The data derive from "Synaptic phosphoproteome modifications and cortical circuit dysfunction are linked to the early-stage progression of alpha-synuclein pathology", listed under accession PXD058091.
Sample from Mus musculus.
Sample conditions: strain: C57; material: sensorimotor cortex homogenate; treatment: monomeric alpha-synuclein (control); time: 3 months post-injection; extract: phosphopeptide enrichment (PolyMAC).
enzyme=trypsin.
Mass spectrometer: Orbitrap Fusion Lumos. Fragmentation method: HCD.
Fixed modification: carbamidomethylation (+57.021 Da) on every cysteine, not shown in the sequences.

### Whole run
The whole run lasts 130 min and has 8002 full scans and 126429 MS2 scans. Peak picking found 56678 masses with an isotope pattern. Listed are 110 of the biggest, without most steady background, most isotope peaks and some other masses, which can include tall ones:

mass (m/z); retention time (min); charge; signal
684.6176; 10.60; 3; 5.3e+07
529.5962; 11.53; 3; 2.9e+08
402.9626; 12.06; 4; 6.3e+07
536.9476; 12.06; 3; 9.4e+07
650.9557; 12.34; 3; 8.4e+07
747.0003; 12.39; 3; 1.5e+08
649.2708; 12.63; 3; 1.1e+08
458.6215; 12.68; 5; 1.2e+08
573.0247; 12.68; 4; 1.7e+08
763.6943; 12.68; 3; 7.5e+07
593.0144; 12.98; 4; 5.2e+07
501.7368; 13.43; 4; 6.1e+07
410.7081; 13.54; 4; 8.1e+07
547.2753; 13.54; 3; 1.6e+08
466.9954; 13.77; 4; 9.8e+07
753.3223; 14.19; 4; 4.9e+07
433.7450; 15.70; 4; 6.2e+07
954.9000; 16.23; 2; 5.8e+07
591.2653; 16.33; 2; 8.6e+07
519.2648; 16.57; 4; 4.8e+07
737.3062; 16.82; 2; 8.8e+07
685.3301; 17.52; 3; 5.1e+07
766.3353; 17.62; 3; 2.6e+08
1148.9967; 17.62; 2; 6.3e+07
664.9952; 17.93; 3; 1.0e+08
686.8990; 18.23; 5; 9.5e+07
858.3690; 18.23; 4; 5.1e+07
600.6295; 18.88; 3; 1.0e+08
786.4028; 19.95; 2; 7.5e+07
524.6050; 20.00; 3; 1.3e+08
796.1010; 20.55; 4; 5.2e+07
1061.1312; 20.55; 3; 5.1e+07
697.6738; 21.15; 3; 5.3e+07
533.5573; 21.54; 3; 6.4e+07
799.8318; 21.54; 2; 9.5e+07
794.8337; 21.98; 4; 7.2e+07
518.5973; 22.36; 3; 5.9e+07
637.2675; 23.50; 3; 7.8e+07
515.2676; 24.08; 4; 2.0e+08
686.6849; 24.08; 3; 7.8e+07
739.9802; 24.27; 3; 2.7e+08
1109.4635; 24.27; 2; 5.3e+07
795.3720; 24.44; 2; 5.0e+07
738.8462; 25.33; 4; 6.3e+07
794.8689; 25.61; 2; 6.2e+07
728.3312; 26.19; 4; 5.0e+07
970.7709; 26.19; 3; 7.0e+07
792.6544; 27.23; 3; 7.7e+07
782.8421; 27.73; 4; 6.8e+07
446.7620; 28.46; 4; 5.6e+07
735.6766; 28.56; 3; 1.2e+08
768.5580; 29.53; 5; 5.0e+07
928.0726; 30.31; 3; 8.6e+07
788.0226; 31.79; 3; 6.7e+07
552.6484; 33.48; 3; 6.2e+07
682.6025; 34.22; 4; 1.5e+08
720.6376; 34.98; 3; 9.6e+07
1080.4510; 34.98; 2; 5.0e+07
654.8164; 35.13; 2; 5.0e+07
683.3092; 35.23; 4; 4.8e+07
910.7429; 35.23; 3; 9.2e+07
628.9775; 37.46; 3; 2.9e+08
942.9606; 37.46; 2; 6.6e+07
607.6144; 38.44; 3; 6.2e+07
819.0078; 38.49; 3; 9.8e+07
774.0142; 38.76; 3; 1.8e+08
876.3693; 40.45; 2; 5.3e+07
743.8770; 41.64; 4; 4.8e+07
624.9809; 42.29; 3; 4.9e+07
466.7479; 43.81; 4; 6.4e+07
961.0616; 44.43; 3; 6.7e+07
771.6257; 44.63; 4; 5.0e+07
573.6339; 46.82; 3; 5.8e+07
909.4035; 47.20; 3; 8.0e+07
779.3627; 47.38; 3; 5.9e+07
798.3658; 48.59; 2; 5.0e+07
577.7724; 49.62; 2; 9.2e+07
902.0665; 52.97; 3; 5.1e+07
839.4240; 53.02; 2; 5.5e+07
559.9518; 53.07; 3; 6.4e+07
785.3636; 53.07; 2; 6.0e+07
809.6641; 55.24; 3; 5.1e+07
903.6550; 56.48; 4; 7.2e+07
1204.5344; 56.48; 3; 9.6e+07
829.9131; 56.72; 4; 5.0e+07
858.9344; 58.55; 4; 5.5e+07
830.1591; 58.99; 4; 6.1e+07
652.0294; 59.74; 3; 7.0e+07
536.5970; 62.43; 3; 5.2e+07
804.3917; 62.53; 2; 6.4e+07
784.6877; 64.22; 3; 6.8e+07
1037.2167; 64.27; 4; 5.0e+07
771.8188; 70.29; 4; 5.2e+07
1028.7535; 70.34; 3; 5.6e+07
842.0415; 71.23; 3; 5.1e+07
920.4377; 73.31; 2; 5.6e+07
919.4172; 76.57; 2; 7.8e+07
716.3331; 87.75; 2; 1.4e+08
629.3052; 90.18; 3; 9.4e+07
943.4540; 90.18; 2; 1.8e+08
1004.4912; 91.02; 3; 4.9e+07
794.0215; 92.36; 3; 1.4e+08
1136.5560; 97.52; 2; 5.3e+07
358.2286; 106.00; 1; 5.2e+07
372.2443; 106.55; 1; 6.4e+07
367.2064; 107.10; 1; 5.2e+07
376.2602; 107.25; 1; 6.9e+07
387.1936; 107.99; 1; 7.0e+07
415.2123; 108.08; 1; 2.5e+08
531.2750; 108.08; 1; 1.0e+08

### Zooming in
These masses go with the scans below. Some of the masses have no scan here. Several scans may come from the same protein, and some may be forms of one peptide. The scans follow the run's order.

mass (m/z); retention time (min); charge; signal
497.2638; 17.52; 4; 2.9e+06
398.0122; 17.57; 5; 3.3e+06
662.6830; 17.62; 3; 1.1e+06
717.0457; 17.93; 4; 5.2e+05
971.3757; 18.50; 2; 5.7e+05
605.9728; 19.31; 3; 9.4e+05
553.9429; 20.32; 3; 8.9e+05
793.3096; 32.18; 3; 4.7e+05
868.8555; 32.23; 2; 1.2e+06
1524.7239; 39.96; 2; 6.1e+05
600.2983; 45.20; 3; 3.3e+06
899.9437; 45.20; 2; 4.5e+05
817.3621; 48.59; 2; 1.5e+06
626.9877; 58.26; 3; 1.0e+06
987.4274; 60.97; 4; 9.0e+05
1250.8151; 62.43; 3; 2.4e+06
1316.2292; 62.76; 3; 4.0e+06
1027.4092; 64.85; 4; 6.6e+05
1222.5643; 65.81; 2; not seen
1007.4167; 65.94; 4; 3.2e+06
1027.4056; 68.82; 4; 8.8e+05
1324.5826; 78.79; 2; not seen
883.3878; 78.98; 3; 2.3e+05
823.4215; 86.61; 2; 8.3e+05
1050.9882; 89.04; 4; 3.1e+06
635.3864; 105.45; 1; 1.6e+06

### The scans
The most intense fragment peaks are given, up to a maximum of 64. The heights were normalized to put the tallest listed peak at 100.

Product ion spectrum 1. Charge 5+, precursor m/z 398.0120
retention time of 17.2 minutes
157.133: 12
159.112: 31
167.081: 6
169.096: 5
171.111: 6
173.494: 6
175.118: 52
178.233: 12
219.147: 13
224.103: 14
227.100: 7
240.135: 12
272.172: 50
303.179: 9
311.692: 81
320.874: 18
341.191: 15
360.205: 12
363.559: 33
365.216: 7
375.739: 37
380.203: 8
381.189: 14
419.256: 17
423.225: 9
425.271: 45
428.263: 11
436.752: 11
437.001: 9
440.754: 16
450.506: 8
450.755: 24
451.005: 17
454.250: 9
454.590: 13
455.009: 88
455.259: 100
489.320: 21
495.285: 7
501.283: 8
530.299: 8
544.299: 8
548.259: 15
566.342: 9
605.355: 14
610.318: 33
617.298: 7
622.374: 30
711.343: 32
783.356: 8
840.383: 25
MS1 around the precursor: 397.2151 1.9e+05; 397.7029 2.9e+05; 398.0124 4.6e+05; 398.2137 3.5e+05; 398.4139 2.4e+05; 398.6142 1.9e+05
Fragment assignments:
175.118: y1
272.172: y2
303.179: y5-NH3++
311.692: y5++
375.739: y6++
425.271: y7++
489.320: y8++
605.355: y5-NH3
622.374: y5
Proposed peptides: {"AGLREGS[+79.9663]EEKVKPPRPR": "90%"}

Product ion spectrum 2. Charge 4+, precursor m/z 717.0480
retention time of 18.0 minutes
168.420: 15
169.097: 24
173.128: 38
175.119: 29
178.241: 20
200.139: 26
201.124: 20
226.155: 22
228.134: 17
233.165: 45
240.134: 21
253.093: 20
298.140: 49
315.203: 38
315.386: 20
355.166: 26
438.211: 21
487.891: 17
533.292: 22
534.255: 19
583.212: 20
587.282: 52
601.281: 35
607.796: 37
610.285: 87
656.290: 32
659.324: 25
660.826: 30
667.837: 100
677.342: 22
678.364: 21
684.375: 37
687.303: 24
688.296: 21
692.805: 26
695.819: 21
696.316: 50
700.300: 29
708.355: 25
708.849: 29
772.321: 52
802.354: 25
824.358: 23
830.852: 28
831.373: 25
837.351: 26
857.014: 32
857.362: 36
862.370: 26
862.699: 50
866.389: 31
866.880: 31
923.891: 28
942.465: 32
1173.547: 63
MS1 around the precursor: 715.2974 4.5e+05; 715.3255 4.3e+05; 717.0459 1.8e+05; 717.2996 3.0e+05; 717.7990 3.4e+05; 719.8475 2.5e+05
Fragment assignments:
173.128: a2
175.119: y1
201.124: b2
298.140: b3-H2O
355.166: b4-H2O
601.281: y11-H2O++
610.285: y11++
687.303: y13-H2O++
696.316: y13++
802.354: y15++
830.852: y16++
857.362: y17-H2O++
866.389: y17++
923.891: y18++
Proposed peptides: {"SLDGVS[+79.9663]ENHDAGPDGDKREDDAESGGR": "50%", "S[+79.9663]LDGVSENHDAGPDGDKREDDAESGGR": "40%"}

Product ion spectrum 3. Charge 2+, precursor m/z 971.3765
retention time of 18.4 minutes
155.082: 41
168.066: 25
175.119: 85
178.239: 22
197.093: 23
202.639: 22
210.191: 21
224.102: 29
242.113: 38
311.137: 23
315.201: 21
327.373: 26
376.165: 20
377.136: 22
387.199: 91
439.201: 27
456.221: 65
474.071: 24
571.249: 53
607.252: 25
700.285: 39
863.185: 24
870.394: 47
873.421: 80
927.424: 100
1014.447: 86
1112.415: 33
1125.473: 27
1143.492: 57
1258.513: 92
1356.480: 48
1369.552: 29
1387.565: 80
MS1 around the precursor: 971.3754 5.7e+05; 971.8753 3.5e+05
Fragment assignments:
155.082: b2
175.119: y1
224.102: b3-H2O
242.113: b3
311.137: b4-H2O
387.199: y3
439.201: b5-H2O
456.221: y4-H3PO4
571.249: y5-H3PO4
700.285: y6-H3PO4
870.394: y8-H3PO4
927.424: y9-H3PO4
1014.447: y10-H3PO4
1112.415: y10
1143.492: y11-H3PO4
1258.513: y12-H3PO4
1356.480: y12
1387.565: y13-H3PO4
Proposed peptides: {"GPSSQEDESGGLEDS[+79.9663]PDR": "99%"}

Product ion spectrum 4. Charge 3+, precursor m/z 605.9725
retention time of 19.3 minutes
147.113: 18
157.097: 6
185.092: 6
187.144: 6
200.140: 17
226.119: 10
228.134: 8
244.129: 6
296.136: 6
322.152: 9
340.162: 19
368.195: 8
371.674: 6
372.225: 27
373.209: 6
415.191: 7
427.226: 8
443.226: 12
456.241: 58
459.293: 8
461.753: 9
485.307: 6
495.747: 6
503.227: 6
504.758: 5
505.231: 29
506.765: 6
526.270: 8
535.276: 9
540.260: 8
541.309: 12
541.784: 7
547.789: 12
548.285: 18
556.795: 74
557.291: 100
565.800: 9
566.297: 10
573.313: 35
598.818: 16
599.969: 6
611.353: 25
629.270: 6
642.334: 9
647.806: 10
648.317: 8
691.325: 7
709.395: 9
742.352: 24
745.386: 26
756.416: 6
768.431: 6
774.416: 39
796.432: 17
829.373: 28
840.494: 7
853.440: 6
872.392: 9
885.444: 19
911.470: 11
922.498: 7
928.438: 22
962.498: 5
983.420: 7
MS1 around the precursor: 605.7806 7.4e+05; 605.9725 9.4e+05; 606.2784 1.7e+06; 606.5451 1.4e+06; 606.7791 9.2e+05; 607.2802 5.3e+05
Fragment assignments:
147.113: y1
373.209: y3
456.241: y4-H2O
461.753: y9-H3PO4++
541.309: b5
573.313: parent-H3PO4+++
599.969: parent-H2O+++
642.334: y6-NH3
709.395: b7
756.416: y7
768.431: a8
796.432: b8
922.498: y9-H3PO4
962.498: b10-H3PO4
Proposed peptides: {"RLPSSPASPS[+79.9663]PKGTPEK": "85%", "RLPSSPASPSPKGT[+79.9663]PEK": "5%"}

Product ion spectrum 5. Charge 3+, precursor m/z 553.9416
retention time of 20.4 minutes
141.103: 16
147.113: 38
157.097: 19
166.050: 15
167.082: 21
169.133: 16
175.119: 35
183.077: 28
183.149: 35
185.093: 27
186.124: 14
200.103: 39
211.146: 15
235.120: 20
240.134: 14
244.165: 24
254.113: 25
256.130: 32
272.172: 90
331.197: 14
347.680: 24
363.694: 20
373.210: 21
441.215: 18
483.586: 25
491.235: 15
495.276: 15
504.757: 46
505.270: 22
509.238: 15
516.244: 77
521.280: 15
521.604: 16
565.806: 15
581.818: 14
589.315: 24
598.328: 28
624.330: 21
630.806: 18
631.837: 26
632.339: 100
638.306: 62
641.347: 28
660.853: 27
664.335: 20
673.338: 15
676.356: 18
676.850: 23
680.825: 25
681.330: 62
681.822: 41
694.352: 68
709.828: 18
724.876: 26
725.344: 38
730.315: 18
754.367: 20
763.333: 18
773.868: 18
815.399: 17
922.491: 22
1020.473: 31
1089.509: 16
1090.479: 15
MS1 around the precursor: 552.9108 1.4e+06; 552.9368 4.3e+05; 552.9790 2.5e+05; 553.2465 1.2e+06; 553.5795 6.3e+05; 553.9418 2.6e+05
Fragment assignments:
147.113: y1
183.149: a2
211.146: b2
256.130: internal-SPA
373.210: y3
505.270: y10-H3PO4++
516.244: y15+++
521.280: parent-H3PO4+++
589.315: y12-H3PO4++
638.306: y12++
676.356: y14-H3PO4++
681.822: y13++
724.876: y15-H3PO4++
725.344: y14++
773.868: y15++
922.491: y9-H3PO4
1020.473: y9
1089.509: y10-H2O
1090.479: y10-NH3
Proposed peptides: {"LPSSPASPS[+79.9663]PKGTPEK": "45%", "LPSSPASPSPKGT[+79.9663]PEK": "45%"}

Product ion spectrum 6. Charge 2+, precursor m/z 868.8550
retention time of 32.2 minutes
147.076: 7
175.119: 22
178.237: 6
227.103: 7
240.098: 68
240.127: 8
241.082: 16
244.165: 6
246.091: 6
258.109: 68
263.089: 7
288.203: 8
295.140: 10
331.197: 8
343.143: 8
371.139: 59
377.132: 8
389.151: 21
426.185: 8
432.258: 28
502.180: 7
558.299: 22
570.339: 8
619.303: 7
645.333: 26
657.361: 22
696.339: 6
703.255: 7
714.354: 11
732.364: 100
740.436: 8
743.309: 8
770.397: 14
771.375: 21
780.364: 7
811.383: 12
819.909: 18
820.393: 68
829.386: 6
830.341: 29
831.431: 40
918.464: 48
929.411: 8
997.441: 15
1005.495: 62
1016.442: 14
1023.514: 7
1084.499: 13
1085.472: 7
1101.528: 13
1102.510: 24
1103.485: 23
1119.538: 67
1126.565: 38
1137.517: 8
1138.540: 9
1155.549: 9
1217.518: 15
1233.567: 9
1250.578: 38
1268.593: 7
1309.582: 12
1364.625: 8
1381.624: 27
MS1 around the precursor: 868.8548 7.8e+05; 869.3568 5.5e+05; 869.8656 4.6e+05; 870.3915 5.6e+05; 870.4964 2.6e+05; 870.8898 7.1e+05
Fragment assignments:
175.119: y1
240.098: b2-H2O
241.082: b2-NH3
246.091: internal-MN
258.109: b2
263.089: internal-MM
288.203: y2
371.139: b3-H2O
377.132: internal-MMN
389.151: b3
432.258: y4
502.180: b4-H2O
558.299: y6-H3PO4
645.333: y7-H3PO4
703.255: b6-H2O
732.364: y8-H3PO4
743.309: y7
830.341: y8
831.431: y9-H3PO4
918.464: y10-H3PO4
929.411: y9
1005.495: y11-H3PO4
1016.442: y10
1085.472: y11-H2O
1119.538: y12-H3PO4
1217.518: y12
1250.578: y13-H3PO4
1381.624: y14-H3PO4
Proposed peptides: {"EQMMNSSVSSGS[+79.9663]GSLR": "90%", "EQMMNSSVSS[+79.9663]GSGSLR": "5%"}

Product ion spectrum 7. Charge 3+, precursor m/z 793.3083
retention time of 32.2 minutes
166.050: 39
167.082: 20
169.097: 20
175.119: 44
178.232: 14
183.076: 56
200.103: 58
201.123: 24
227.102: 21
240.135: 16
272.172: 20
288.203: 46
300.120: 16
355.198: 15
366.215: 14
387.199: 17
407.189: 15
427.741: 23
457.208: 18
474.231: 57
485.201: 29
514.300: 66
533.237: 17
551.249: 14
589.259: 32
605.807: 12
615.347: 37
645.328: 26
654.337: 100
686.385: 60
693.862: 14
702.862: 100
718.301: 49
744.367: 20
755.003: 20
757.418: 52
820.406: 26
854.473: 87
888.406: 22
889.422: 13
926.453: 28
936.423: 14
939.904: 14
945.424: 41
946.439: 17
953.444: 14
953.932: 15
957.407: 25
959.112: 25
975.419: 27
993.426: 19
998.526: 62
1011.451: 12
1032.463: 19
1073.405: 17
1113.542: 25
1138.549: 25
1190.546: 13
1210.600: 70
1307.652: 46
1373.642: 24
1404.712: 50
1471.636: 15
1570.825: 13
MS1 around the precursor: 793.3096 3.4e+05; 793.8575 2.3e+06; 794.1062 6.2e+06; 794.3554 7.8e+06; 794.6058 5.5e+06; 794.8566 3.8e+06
Fragment assignments:
175.119: y1
201.123: a2
387.199: y3
407.189: y7-H2O++
457.208: y4-NH3
474.231: y4
589.259: y5
718.301: y6
888.406: y8
945.424: y9
1032.463: y10
Proposed peptides: {"DLKGPS[+79.9663]S[+79.9663]QEDESGGLEDSPDR": "85%", "something else": "15%"}

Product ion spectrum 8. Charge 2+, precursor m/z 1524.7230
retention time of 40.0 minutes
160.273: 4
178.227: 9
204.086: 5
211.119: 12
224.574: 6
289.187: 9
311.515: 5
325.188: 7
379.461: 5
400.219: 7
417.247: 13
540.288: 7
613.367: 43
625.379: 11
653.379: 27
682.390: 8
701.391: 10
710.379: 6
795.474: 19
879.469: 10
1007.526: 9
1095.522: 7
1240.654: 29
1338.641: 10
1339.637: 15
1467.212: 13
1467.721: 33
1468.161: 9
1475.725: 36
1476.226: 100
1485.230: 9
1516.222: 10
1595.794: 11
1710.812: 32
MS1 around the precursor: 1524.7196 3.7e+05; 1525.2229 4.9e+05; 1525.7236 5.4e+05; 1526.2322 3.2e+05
Fragment assignments:
211.119: b2-NH3
289.187: y3
325.188: internal-PVQ
400.219: y4-NH3
417.247: y4
540.288: b5
613.367: y6
625.379: a6
653.379: b6
682.390: y7-H2O
795.474: y8-H2O
879.469: b8
1007.526: b9
1095.522: y10
1240.654: y13-H3PO4
1338.641: y13
1339.637: b13
1467.721: b14
1475.725: parent-H3PO4++
1476.226: parent-H3PO4++ M+1
1516.222: parent-NH3++
1595.794: b15
1710.812: b16
Proposed peptides: {"ARPSQLPEQSSSAQQN[+0.9840]GSVS[+79.9663]DISPVQAAK": "85%", "ARPSQLPEQSSSAQQNGSVSDIS[+79.9663]PVQAAK at M+1": "5%"}

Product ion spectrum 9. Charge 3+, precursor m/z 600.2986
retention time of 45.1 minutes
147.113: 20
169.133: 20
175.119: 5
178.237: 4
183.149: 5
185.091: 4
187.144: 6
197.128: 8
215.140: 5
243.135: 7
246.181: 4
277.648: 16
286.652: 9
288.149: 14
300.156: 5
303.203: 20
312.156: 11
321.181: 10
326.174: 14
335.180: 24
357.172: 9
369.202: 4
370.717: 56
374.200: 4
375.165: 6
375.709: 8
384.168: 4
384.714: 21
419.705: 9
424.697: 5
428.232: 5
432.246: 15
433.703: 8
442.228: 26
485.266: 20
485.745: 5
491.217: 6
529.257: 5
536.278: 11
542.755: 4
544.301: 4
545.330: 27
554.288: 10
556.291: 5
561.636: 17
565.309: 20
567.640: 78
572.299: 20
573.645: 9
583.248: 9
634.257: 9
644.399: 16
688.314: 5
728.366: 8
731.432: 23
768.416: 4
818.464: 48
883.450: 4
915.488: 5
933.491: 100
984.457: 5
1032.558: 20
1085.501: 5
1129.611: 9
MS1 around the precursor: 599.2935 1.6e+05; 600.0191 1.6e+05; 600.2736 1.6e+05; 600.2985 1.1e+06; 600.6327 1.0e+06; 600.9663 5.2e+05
Fragment assignments:
147.113: y1
169.133: internal-PV-CO
185.091: internal-SP
197.128: internal-PV
243.135: b4-H3PO4++
246.181: y2
286.652: b5-H3PO4++
288.149: b2
300.156: internal-LEG
303.203: y3
312.156: internal-PVD
335.180: b6-H3PO4++
357.172: b3-H3PO4
375.165: b6-H2O++
384.168: b6++
384.714: b7-H3PO4++
424.697: b7-H2O++
432.246: y4
433.703: b7++
442.228: b8-H3PO4++
485.266: b4-H3PO4
485.745: b9-H3PO4++
491.217: b8++
529.257: b10-H3PO4++
545.330: y5
565.309: y11++
567.640: parent-H3PO4+++
572.299: b5-H3PO4
583.248: b4
644.399: y6
728.366: b14-H3PO4++
731.432: y7
768.416: b7-H3PO4
818.464: y8
883.450: b8-H3PO4
915.488: y9-H2O
933.491: y9
1032.558: y10
1129.611: y11
Proposed peptides: {"RMS[+79.9663]KSPVDSSVLEGVK": "95%"}

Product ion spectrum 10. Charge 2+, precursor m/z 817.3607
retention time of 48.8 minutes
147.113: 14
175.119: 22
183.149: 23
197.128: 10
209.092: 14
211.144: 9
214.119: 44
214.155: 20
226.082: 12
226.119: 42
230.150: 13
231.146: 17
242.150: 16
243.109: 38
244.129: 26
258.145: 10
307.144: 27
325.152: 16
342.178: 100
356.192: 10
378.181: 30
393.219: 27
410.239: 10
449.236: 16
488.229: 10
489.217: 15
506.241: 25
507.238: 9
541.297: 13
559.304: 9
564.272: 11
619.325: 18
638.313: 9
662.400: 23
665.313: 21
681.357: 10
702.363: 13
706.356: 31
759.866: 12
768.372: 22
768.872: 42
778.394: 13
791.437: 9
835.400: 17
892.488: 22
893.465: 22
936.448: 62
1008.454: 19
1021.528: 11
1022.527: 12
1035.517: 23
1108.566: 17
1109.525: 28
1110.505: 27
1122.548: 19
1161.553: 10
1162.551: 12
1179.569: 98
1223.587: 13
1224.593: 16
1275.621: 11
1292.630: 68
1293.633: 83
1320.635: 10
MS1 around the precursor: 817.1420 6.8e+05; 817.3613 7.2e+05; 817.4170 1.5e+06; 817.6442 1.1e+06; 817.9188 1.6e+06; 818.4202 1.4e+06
Fragment assignments:
175.119: y1
226.119: b2-H2O
244.129: b2
393.219: y3
662.400: y6
768.372: parent-H3PO4++
791.437: y7
892.488: y8
1021.528: y9
1022.527: y9 M+1
1108.566: y10
1223.587: y11
1224.593: y11 M+1
Proposed peptides: {"DKS[+79.9663]DSETEGLVFAR": "99%"}
Probably mixed in: VNQIGSVTESLQACK/2 at m/z 817.42, with y1 147.113, b2 214.119, y2 307.144, b3 342.178, y3 378.181, y4 506.241, y5 619.325, y6 706.356, y7 835.400, y8 936.448, y9 1035.517, y10 1122.548, y11 1179.569

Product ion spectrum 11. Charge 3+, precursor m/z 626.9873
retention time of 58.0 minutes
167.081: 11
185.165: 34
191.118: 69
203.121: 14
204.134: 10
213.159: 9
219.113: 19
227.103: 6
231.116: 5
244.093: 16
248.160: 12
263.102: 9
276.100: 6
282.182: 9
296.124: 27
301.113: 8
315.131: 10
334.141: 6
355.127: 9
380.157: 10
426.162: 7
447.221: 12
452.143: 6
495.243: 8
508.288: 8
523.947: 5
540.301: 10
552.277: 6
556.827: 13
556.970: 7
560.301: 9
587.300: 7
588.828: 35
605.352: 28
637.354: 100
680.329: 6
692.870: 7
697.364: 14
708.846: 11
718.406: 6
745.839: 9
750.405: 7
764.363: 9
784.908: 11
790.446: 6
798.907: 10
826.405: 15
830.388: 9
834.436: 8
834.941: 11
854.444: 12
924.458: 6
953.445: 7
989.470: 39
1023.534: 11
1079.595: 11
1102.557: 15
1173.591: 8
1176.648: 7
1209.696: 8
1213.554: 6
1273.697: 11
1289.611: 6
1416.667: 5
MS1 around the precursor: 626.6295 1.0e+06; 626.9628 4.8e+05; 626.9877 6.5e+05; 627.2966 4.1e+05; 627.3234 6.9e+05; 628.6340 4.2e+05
Fragment assignments:
185.165: a2
213.159: b2
282.182: b3-H3PO4
380.157: b3
540.301: y10++
556.827: y11-CH4SO++
588.828: y11++
605.352: y12-CH4SO++
637.354: y12++
692.870: y13-H2O++
718.406: y14-CH4SO++
750.405: y14++
784.908: y15-H3PO4++
790.446: y8-CH4SO
854.444: y8
1079.595: y10
1176.648: y11
1209.696: y12-CH4SO
1273.697: y12
Proposed peptides: {"LVS[+79.9663]PEPPPKGFLVM[+15.9949]GSK": "90%"}

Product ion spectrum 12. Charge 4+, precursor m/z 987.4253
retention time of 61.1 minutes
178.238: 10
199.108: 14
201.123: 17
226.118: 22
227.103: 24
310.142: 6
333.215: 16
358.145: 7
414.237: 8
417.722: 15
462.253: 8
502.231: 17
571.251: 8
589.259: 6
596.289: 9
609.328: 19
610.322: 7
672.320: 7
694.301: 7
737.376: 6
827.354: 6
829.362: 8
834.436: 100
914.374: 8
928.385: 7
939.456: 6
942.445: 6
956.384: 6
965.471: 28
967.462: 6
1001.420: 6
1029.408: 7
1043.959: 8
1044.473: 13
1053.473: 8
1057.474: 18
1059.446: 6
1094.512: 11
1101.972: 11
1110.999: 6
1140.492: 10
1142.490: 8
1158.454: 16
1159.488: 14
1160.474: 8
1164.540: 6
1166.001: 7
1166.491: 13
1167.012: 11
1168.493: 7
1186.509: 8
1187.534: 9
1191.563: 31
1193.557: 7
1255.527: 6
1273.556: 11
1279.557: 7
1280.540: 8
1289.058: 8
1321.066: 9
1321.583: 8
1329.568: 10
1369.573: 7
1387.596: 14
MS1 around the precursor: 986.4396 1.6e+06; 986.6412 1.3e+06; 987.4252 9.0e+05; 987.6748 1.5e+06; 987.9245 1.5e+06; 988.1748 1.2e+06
Fragment assignments:
199.108: b4-NH3++
201.123: a2
226.118: internal-PQ
227.103: internal-PE
333.215: y3
358.145: internal-PEM
414.237: b4
417.722: y7++
462.253: y4
502.231: internal-PQFE
589.259: internal-PQFES
596.289: y10++
609.328: y5
694.301: b14++
737.376: y6
834.436: y7
942.445: b9
956.384: b18++
965.471: y8
1057.474: b10
1094.512: y9
1101.972: y19++
1159.488: y20++
1160.474: b22-NH3++
1168.493: b11-H2O
1186.509: b11
1191.563: y10
1255.527: b12-H2O
1273.556: b12
1280.540: y22++
1329.568: b26-H3PO4++
1369.573: b14-H2O
1387.596: b14
Proposed peptides: {"DLKGPSSQEDESGGLEDS[+79.9663]PDRGACSTPEMPQFESVK": "55%", "DLKGPSSQEDESGGLEDSPDRGACST[+79.9663]PEMPQFESVK": "20%", "DLKGPSSQEDESGGLEDSPDRGACS[+79.9663]TPEMPQFESVK": "15%"}

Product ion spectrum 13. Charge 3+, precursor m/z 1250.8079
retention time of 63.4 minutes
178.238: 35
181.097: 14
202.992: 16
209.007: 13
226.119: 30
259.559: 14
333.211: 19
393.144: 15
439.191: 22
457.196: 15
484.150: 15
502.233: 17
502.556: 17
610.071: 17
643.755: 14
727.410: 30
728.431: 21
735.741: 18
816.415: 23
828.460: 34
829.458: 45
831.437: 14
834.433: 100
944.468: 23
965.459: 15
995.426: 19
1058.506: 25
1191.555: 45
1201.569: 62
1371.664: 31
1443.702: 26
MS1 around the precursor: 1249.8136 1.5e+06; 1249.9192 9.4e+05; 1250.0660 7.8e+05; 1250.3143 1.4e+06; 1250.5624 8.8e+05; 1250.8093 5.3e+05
Fragment assignments:
333.211: y3
439.191: b5-H2O
457.196: b5
816.415: y7-H2O
834.433: y7
965.459: y8
1191.555: y10
Proposed peptides: {"GPSSQEDES[+79.9663]GGLEDS[+79.9663]PDRGACST[+79.9663]PEMPQFESVK": "10%", "GPS[+79.9663]SQEDESGGLEDS[+79.9663]PDRGACST[+79.9663]PEMPQFESVK": "5%", "GPSS[+79.9663]QEDESGGLEDS[+79.9663]PDRGACST[+79.9663]PEMPQFESVK": "5%", "GPSSQEDESGGLEDS[+79.9663]PDRGACS[+79.9663]T[+79.9663]PEMPQFESVK": "5%", "something else": "75%"}

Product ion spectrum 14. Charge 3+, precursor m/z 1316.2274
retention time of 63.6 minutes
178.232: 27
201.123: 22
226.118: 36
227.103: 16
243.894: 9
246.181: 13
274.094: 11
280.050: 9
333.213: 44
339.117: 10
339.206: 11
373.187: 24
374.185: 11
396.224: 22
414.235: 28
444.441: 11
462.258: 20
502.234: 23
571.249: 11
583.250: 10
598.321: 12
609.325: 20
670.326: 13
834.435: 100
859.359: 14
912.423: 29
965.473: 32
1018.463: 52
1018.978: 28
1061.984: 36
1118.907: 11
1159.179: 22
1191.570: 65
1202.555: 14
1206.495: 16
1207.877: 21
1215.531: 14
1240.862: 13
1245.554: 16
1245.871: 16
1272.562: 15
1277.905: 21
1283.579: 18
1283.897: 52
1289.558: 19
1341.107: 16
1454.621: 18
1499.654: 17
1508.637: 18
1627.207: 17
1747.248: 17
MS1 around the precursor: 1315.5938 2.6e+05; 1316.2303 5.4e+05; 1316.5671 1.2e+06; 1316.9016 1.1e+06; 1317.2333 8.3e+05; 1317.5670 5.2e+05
Fragment assignments:
201.123: a2
226.118: internal-PQ
227.103: internal-PE
246.181: y2
333.213: y3
339.206: b3-H2O
373.187: internal-PQF
396.224: b4-H2O
414.235: b4
462.258: y4
598.321: b6
609.325: y5
834.435: y7
912.423: y16++
965.473: y8
1018.463: y18++
1061.984: y19++
1191.570: y10
1283.579: parent-H3PO4+++
1341.107: y25++
1454.621: y27-NH3++
Proposed peptides: {"DLKGPSS[+79.9663]QEDESGGLEDSPDRGACSTPEMPQFESVK": "75%", "DLKGPSSQEDES[+79.9663]GGLEDSPDRGACSTPEMPQFESVK": "10%", "something else": "15%"}

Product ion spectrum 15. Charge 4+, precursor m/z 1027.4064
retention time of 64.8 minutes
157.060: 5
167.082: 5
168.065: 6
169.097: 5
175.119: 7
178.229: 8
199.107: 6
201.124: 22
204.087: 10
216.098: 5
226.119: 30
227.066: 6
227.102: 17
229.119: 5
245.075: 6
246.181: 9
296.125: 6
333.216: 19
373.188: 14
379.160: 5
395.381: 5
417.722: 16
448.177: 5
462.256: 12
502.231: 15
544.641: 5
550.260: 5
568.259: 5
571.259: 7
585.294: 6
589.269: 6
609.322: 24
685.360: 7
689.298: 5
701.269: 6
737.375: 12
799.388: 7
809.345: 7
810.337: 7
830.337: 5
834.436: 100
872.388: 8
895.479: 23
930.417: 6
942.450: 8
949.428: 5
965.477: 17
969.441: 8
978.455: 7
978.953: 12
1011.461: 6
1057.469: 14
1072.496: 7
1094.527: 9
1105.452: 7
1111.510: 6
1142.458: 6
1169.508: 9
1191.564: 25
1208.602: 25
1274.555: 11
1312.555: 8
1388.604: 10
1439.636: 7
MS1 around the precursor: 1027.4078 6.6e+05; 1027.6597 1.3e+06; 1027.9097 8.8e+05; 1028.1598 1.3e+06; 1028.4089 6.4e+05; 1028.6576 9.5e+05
Fragment assignments:
199.107: b4-NH3++
201.124: a2
216.098: internal-SQ
226.119: internal-PQ
227.066: internal-ED-H2O
227.102: internal-PE
229.119: b2
245.075: internal-ED
246.181: y2
333.216: y3
373.188: internal-PQF
417.722: y7++
462.256: y4
502.231: internal-PQFE
609.322: y5
685.360: b7
737.375: y6
810.337: y13++
834.436: y7
942.450: b9
965.477: y8
1057.469: b10
1094.527: y9
1169.508: b11-NH3
1191.564: y10
1312.555: b13-H3PO4
Proposed peptides: {"DLKGPSSQEDES[+79.9663]GGLEDS[+79.9663]PDRGACST[+79.9663]PEMPQFESVK": "40%", "DLKGPSSQEDES[+79.9663]GGLEDS[+79.9663]PDRGACS[+79.9663]TPEMPQFESVK": "20%", "DLKGPSSQEDESGGLEDS[+79.9663]PDRGACS[+79.9663]T[+79.9663]PEMPQFESVK": "20%", "DLKGPSSQEDES[+79.9663]GGLEDSPDRGACS[+79.9663]T[+79.9663]PEMPQFESVK": "10%", "something else": "10%"}

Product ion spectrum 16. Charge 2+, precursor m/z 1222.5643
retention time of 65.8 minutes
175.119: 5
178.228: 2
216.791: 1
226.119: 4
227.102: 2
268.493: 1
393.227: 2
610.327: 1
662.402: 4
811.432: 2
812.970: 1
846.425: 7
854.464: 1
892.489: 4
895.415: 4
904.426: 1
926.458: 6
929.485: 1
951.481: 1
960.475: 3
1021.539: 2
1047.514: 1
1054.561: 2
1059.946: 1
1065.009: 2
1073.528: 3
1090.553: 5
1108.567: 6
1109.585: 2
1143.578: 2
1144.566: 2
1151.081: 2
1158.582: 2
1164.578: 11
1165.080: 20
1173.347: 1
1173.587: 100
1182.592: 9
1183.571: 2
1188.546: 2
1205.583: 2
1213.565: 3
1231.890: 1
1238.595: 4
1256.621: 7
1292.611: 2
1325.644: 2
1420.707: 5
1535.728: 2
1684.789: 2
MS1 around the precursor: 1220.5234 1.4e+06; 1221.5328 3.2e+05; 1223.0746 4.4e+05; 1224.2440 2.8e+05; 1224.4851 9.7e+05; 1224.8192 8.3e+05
Against scan 10, the neutral mass is about 810.41 Da heavier. The peaks in common include scan 10's y1, y3, y6, y8 and y9.
Fragment assignments:
175.119: y1
227.102: internal-PE
393.227: y3
662.402: y6
811.432: b7
846.425: y15-H3PO4++
892.489: y8
895.415: y15++
926.458: b8
960.475: y17-H3PO4++
1021.539: y9
1054.561: b9
1073.528: y19-H3PO4++
1090.553: y10-H3PO4
1173.587: parent-H3PO4++
1188.546: y10
1205.583: y11-H3PO4
1213.565: parent-H2O++
1238.595: b11-H2O
1256.621: b11
1292.611: y12-H3PO4
1325.644: b12-H3PO4
1420.707: y13-H3PO4
1535.728: y14-H3PO4
1684.789: b15-H3PO4
Proposed peptides: {"SLPELDRDKSDS[+79.9663]ETEGLVFAR": "85%", "SLPELDRDKS[+79.9663]DSETEGLVFAR": "5%"}

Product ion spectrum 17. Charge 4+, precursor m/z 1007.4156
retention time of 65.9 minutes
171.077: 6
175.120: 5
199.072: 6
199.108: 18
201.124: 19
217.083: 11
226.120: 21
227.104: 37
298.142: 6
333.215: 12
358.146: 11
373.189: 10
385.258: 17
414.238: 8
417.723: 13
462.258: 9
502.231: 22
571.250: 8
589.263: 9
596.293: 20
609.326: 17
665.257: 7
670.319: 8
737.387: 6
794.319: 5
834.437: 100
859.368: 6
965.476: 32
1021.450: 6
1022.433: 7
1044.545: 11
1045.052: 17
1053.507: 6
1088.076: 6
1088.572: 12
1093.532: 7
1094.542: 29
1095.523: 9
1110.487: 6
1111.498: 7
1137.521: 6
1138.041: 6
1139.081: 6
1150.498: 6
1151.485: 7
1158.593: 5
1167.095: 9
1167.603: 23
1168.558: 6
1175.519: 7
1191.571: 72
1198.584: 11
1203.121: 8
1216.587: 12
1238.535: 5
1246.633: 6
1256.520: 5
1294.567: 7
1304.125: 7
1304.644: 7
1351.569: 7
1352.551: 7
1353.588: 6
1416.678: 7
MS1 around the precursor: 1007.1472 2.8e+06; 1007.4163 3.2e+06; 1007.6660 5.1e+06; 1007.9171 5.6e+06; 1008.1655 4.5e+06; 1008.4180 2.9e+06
Fragment assignments:
199.072: internal-ES-H2O
199.108: b4-NH3++
201.124: a2
217.083: internal-ES
226.120: internal-PQ
227.104: internal-PE
333.215: y3
358.146: internal-PEM
373.189: internal-PQF
414.238: b4
417.723: y7++
462.258: y4
502.231: internal-PQFE
589.263: internal-PQFES
596.293: y10++
609.326: y5
737.387: y6
834.437: y7
965.476: y8
1022.433: b9
1110.487: y20-H3PO4++
1191.571: y10
Proposed peptides: {"DLKGPS[+79.9663]SQEDESGGLEDS[+79.9663]PDRGACSTPEMPQFESVK": "30%", "DLKGPSS[+79.9663]QEDESGGLEDS[+79.9663]PDRGACSTPEMPQFESVK": "25%", "DLKGPS[+79.9663]SQEDESGGLEDSPDRGACST[+79.9663]PEMPQFESVK": "5%", "DLKGPS[+79.9663]SQEDESGGLEDSPDRGACS[+79.9663]TPEMPQFESVK": "5%", "something else": "35%"}

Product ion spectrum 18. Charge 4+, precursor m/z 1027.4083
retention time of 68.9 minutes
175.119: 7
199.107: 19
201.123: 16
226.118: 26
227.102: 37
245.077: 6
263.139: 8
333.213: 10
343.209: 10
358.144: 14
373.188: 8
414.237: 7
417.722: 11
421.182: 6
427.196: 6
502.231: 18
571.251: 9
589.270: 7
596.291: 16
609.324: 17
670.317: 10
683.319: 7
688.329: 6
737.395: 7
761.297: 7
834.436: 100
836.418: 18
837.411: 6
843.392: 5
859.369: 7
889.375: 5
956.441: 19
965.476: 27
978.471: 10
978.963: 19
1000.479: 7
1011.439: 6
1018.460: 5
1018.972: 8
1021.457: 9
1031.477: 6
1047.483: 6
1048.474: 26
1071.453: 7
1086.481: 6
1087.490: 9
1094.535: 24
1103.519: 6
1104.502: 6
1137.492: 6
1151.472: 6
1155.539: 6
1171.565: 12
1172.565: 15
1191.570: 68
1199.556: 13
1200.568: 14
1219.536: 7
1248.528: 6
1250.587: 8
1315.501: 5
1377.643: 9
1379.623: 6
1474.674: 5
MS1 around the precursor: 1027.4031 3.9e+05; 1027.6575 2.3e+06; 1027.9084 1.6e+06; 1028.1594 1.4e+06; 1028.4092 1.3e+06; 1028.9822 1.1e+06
Fragment assignments:
199.107: b4-NH3++
201.123: a2
226.118: internal-PQ
227.102: internal-PE
245.077: internal-ED
333.213: y3
358.144: internal-PEM
373.188: internal-PQF
414.237: b4
417.722: y7++
502.231: internal-PQFE
596.291: y10++
609.324: y5
688.329: internal-PQFESV
834.436: y7
965.476: y8
1018.460: y18++
1191.570: y10
1315.501: b24-H3PO4++
Proposed peptides: {"DLKGPS[+79.9663]S[+79.9663]QEDESGGLEDS[+79.9663]PDRGACSTPEMPQFESVK": "30%", "DLKGPS[+79.9663]SQEDES[+79.9663]GGLEDS[+79.9663]PDRGACSTPEMPQFESVK": "25%", "DLKGPSS[+79.9663]QEDES[+79.9663]GGLEDS[+79.9663]PDRGACSTPEMPQFESVK": "20%", "DLKGPS[+79.9663]S[+79.9663]QEDES[+79.9663]GGLEDSPDRGACSTPEMPQFESVK": "5%", "something else": "20%"}

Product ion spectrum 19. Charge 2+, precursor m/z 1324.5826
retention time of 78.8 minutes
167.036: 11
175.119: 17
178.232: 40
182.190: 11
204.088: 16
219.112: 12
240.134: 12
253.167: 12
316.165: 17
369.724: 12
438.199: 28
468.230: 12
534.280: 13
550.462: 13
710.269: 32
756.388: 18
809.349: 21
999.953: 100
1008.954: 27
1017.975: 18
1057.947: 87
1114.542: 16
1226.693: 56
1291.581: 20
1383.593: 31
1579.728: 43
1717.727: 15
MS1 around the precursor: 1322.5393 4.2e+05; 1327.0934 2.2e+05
Fragment assignments:
175.119: y1
219.112: b2
316.165: internal-FPA
534.280: b5
710.269: y6
809.349: y7
1008.954: y20-H3PO4++
1057.947: y20++
1383.593: y13
1579.728: y15
Proposed peptides: {"AFFPAPPSSS[+79.9663]PVSGESTIVSGACCR": "60%", "AFFPAPPS[+79.9663]SSPVSGESTIVSGACCR": "15%", "AFFPAPPSS[+79.9663]SPVSGESTIVSGACCR": "10%"}

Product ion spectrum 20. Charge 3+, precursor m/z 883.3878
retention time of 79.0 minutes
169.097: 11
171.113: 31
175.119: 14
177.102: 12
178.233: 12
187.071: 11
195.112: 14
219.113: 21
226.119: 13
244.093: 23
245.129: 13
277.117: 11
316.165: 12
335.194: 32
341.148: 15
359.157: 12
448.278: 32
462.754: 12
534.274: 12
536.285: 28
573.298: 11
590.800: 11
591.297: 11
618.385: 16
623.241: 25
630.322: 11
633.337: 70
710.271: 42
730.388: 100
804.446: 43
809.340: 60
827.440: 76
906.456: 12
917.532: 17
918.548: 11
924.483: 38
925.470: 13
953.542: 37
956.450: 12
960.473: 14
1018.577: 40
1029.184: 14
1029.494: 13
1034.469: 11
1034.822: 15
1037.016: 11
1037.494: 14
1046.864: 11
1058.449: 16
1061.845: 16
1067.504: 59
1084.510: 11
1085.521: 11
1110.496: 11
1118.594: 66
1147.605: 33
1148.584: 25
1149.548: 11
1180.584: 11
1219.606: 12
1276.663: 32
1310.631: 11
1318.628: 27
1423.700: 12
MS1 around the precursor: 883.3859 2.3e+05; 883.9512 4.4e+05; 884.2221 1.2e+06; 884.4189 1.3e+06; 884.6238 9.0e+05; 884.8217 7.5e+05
Fragment assignments:
175.119: y1
219.113: b2
534.274: b5
623.241: y5
710.271: y6
809.340: y7
1110.496: y10
Proposed peptides: {"AFFPAPPSSS[+79.9663]PVSGESTIVSGACCR": "35%", "AFFPAPPSSSPVS[+79.9663]GESTIVSGACCR": "20%", "AFFPAPPSSSPVSGES[+79.9663]TIVSGACCR": "15%", "AFFPAPPSS[+79.9663]SPVSGESTIVSGACCR": "10%", "something else": "20%"}
Probably mixed in: VGEGFEETLGEAVISTK/2 at m/z 883.45, with y3 335.194, y4 448.278, y6 618.385, y8 804.446, y9 917.532, y10 1018.577, y12 1276.663

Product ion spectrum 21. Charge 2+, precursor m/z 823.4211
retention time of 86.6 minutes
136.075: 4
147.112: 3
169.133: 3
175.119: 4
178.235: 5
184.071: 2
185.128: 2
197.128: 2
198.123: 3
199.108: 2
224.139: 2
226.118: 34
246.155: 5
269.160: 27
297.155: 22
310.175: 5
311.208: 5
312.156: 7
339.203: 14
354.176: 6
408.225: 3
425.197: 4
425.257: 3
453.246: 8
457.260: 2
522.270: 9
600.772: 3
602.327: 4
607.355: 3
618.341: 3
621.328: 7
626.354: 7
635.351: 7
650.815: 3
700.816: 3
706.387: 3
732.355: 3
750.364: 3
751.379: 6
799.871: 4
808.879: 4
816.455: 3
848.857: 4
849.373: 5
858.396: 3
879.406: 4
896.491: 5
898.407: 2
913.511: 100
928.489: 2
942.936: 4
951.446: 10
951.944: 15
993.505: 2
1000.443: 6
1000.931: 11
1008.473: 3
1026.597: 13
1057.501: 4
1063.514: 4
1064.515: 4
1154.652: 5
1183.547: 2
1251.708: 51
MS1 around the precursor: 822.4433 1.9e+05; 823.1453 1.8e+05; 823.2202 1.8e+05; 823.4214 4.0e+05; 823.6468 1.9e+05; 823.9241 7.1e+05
Fragment assignments:
175.119: y1
184.071: b2-H3PO4
198.123: internal-PQ-CO
199.108: internal-PT
226.118: internal-PQ
246.155: y2
297.155: b3-H3PO4
339.203: internal-LPQ
457.260: y8++
522.270: b5-H3PO4
602.327: y5
626.354: y11++
635.351: b6-H3PO4
816.455: y7
896.491: y8-NH3
913.511: y8
1026.597: y9
1154.652: y10
1251.708: y11
Proposed peptides: {"NS[+79.9663]LPQIPTLNLEAR": "99%"}

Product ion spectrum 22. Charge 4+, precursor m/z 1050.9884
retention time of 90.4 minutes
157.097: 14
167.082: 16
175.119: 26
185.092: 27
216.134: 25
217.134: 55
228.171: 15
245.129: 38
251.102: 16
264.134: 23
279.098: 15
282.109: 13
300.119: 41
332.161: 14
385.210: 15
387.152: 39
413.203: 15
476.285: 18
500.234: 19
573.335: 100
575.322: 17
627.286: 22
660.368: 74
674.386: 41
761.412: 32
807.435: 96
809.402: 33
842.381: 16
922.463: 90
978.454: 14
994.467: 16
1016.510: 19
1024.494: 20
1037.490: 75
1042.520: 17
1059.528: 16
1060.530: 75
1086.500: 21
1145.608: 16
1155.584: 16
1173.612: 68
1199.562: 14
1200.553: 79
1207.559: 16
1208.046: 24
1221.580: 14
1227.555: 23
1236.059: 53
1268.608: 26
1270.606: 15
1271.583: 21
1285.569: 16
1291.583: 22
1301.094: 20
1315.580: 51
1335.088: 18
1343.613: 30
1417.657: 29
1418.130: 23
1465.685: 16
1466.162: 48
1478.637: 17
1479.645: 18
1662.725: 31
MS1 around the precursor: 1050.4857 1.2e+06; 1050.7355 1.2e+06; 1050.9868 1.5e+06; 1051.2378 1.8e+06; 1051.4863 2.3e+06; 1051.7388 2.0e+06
Fragment assignments:
157.097: internal-SP-CO
167.082: internal-SP-H2O
175.119: y1
185.092: internal-SP
217.134: internal-PF-CO
228.171: b2
245.129: internal-PF
251.102: internal-SY
279.098: internal-YD
282.109: internal-PSD-H2O
300.119: internal-PSD
332.161: internal-PFS
385.210: internal-ISPS
387.152: internal-SPSD
413.203: internal-PSDI
476.285: y4
573.335: y5
660.368: y6
674.386: b6
761.412: b7
807.435: y7
922.463: y8
1037.490: y9
1042.520: b10-H2O
1060.530: b10
1173.612: b11
1200.553: y10
1207.559: y22-H3PO4++
1236.059: y23-H3PO4++
1315.580: y11
1343.613: y25-H3PO4++
1478.637: y12
1479.645: y12 M+1
1662.725: y14
Proposed peptides: {"VKEFGISPSDIPFSQGGGSRPDLS[+79.9663]PSYDYDDFSPSITR": "75%", "VKEFGISPSDIPFSQGGGS[+79.9663]RPDLSPSYDYDDFSPSITR": "20%"}

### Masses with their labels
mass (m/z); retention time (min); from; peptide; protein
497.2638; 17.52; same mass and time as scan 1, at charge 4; AGLREGS[+79.9663]EEKVKPPRPR; Epb41l1
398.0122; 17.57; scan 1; AGLREGS[+79.9663]EEKVKPPRPR; Epb41l1
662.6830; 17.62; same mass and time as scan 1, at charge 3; AGLREGS[+79.9663]EEKVKPPRPR; Epb41l1
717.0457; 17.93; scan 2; SLDGVS[+79.9663]ENHDAGPDGDKREDDAESGGR (site uncertain); a variant or close relative of Epb41l1
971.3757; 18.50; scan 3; GPSSQEDESGGLEDS[+79.9663]PDR; Epb41l1
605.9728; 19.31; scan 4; RLPSSPASPS[+79.9663]PKGTPEK (site uncertain); Epb41l1
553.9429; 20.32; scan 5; LPSSPASPS[+79.9663]PKGTPEK (site uncertain); Epb41l1
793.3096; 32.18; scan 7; DLKGPS[+79.9663]S[+79.9663]QEDESGGLEDSPDR; Epb41l1
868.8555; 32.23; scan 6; EQMMNSSVSSGS[+79.9663]GSLR (site uncertain); Dlg1
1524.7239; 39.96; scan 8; ARPSQLPEQSSSAQQN[+0.9840]GSVS[+79.9663]DISPVQAAK (modification uncertain); Kif2a (or a close relative)
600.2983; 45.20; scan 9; RMS[+79.9663]KSPVDSSVLEGVK; Pex5l
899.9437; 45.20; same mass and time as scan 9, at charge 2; RMS[+79.9663]KSPVDSSVLEGVK; Pex5l
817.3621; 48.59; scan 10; DKS[+79.9663]DSETEGLVFAR; Epb41l1
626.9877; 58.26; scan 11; LVS[+79.9663]PEPPPKGFLVM[+15.9949]GSK; Epb41l1
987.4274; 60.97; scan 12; DLKGPSSQEDESGGLEDS[+79.9663]PDRGACSTPEMPQFESVK (site uncertain); Epb41l1
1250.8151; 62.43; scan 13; GPSSQEDES[+79.9663]GGLEDS[+79.9663]PDRGACST[+79.9663]PEMPQFESVK (only a guess); Epb41l1, if the peptide is right
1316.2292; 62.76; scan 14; DLKGPSS[+79.9663]QEDESGGLEDSPDRGACSTPEMPQFESVK (uncertain); Epb41l1, if the peptide is right
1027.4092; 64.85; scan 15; DLKGPSSQEDES[+79.9663]GGLEDS[+79.9663]PDRGACST[+79.9663]PEMPQFESVK (only a guess); Epb41l1, if the peptide is right
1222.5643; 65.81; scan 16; SLPELDRDKSDS[+79.9663]ETEGLVFAR (site uncertain); Epb41l1
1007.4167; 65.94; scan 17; DLKGPS[+79.9663]SQEDESGGLEDS[+79.9663]PDRGACSTPEMPQFESVK (only a guess); Epb41l1, if the peptide is right
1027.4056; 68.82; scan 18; DLKGPS[+79.9663]S[+79.9663]QEDESGGLEDS[+79.9663]PDRGACSTPEMPQFESVK (only a guess); Epb41l1, if the peptide is right
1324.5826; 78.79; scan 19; AFFPAPPSSS[+79.9663]PVSGESTIVSGACCR (site uncertain); Plppr2
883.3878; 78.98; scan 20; AFFPAPPSSS[+79.9663]PVSGESTIVSGACCR (only a guess); Plppr2, if the peptide is right
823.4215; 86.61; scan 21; NS[+79.9663]LPQIPTLNLEAR; Ptk2b
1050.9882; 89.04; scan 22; VKEFGISPSDIPFSQGGGSRPDLS[+79.9663]PSYDYDDFSPSITR (site uncertain); Kif2a
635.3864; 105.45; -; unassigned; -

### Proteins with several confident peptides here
- Scans 1, 2, 3, 4, 5, 7, 10, 11, 12 and 16: 10 peptides of Erythrocyte membrane protein band 4.1 like 1 (Epb41l1, E9PV14) or of its close relatives. Scans 13, 14, 15, 17 and 18 may belong here too.
- Scans 8 and 22: 2 peptides of Isoform 1 of Kinesin-like protein KIF2A (Kif2a, P28740-1). These scans cover residues 90-118 and 522-559 of its 716 residues. 1 of the peptides could also come from a close relative.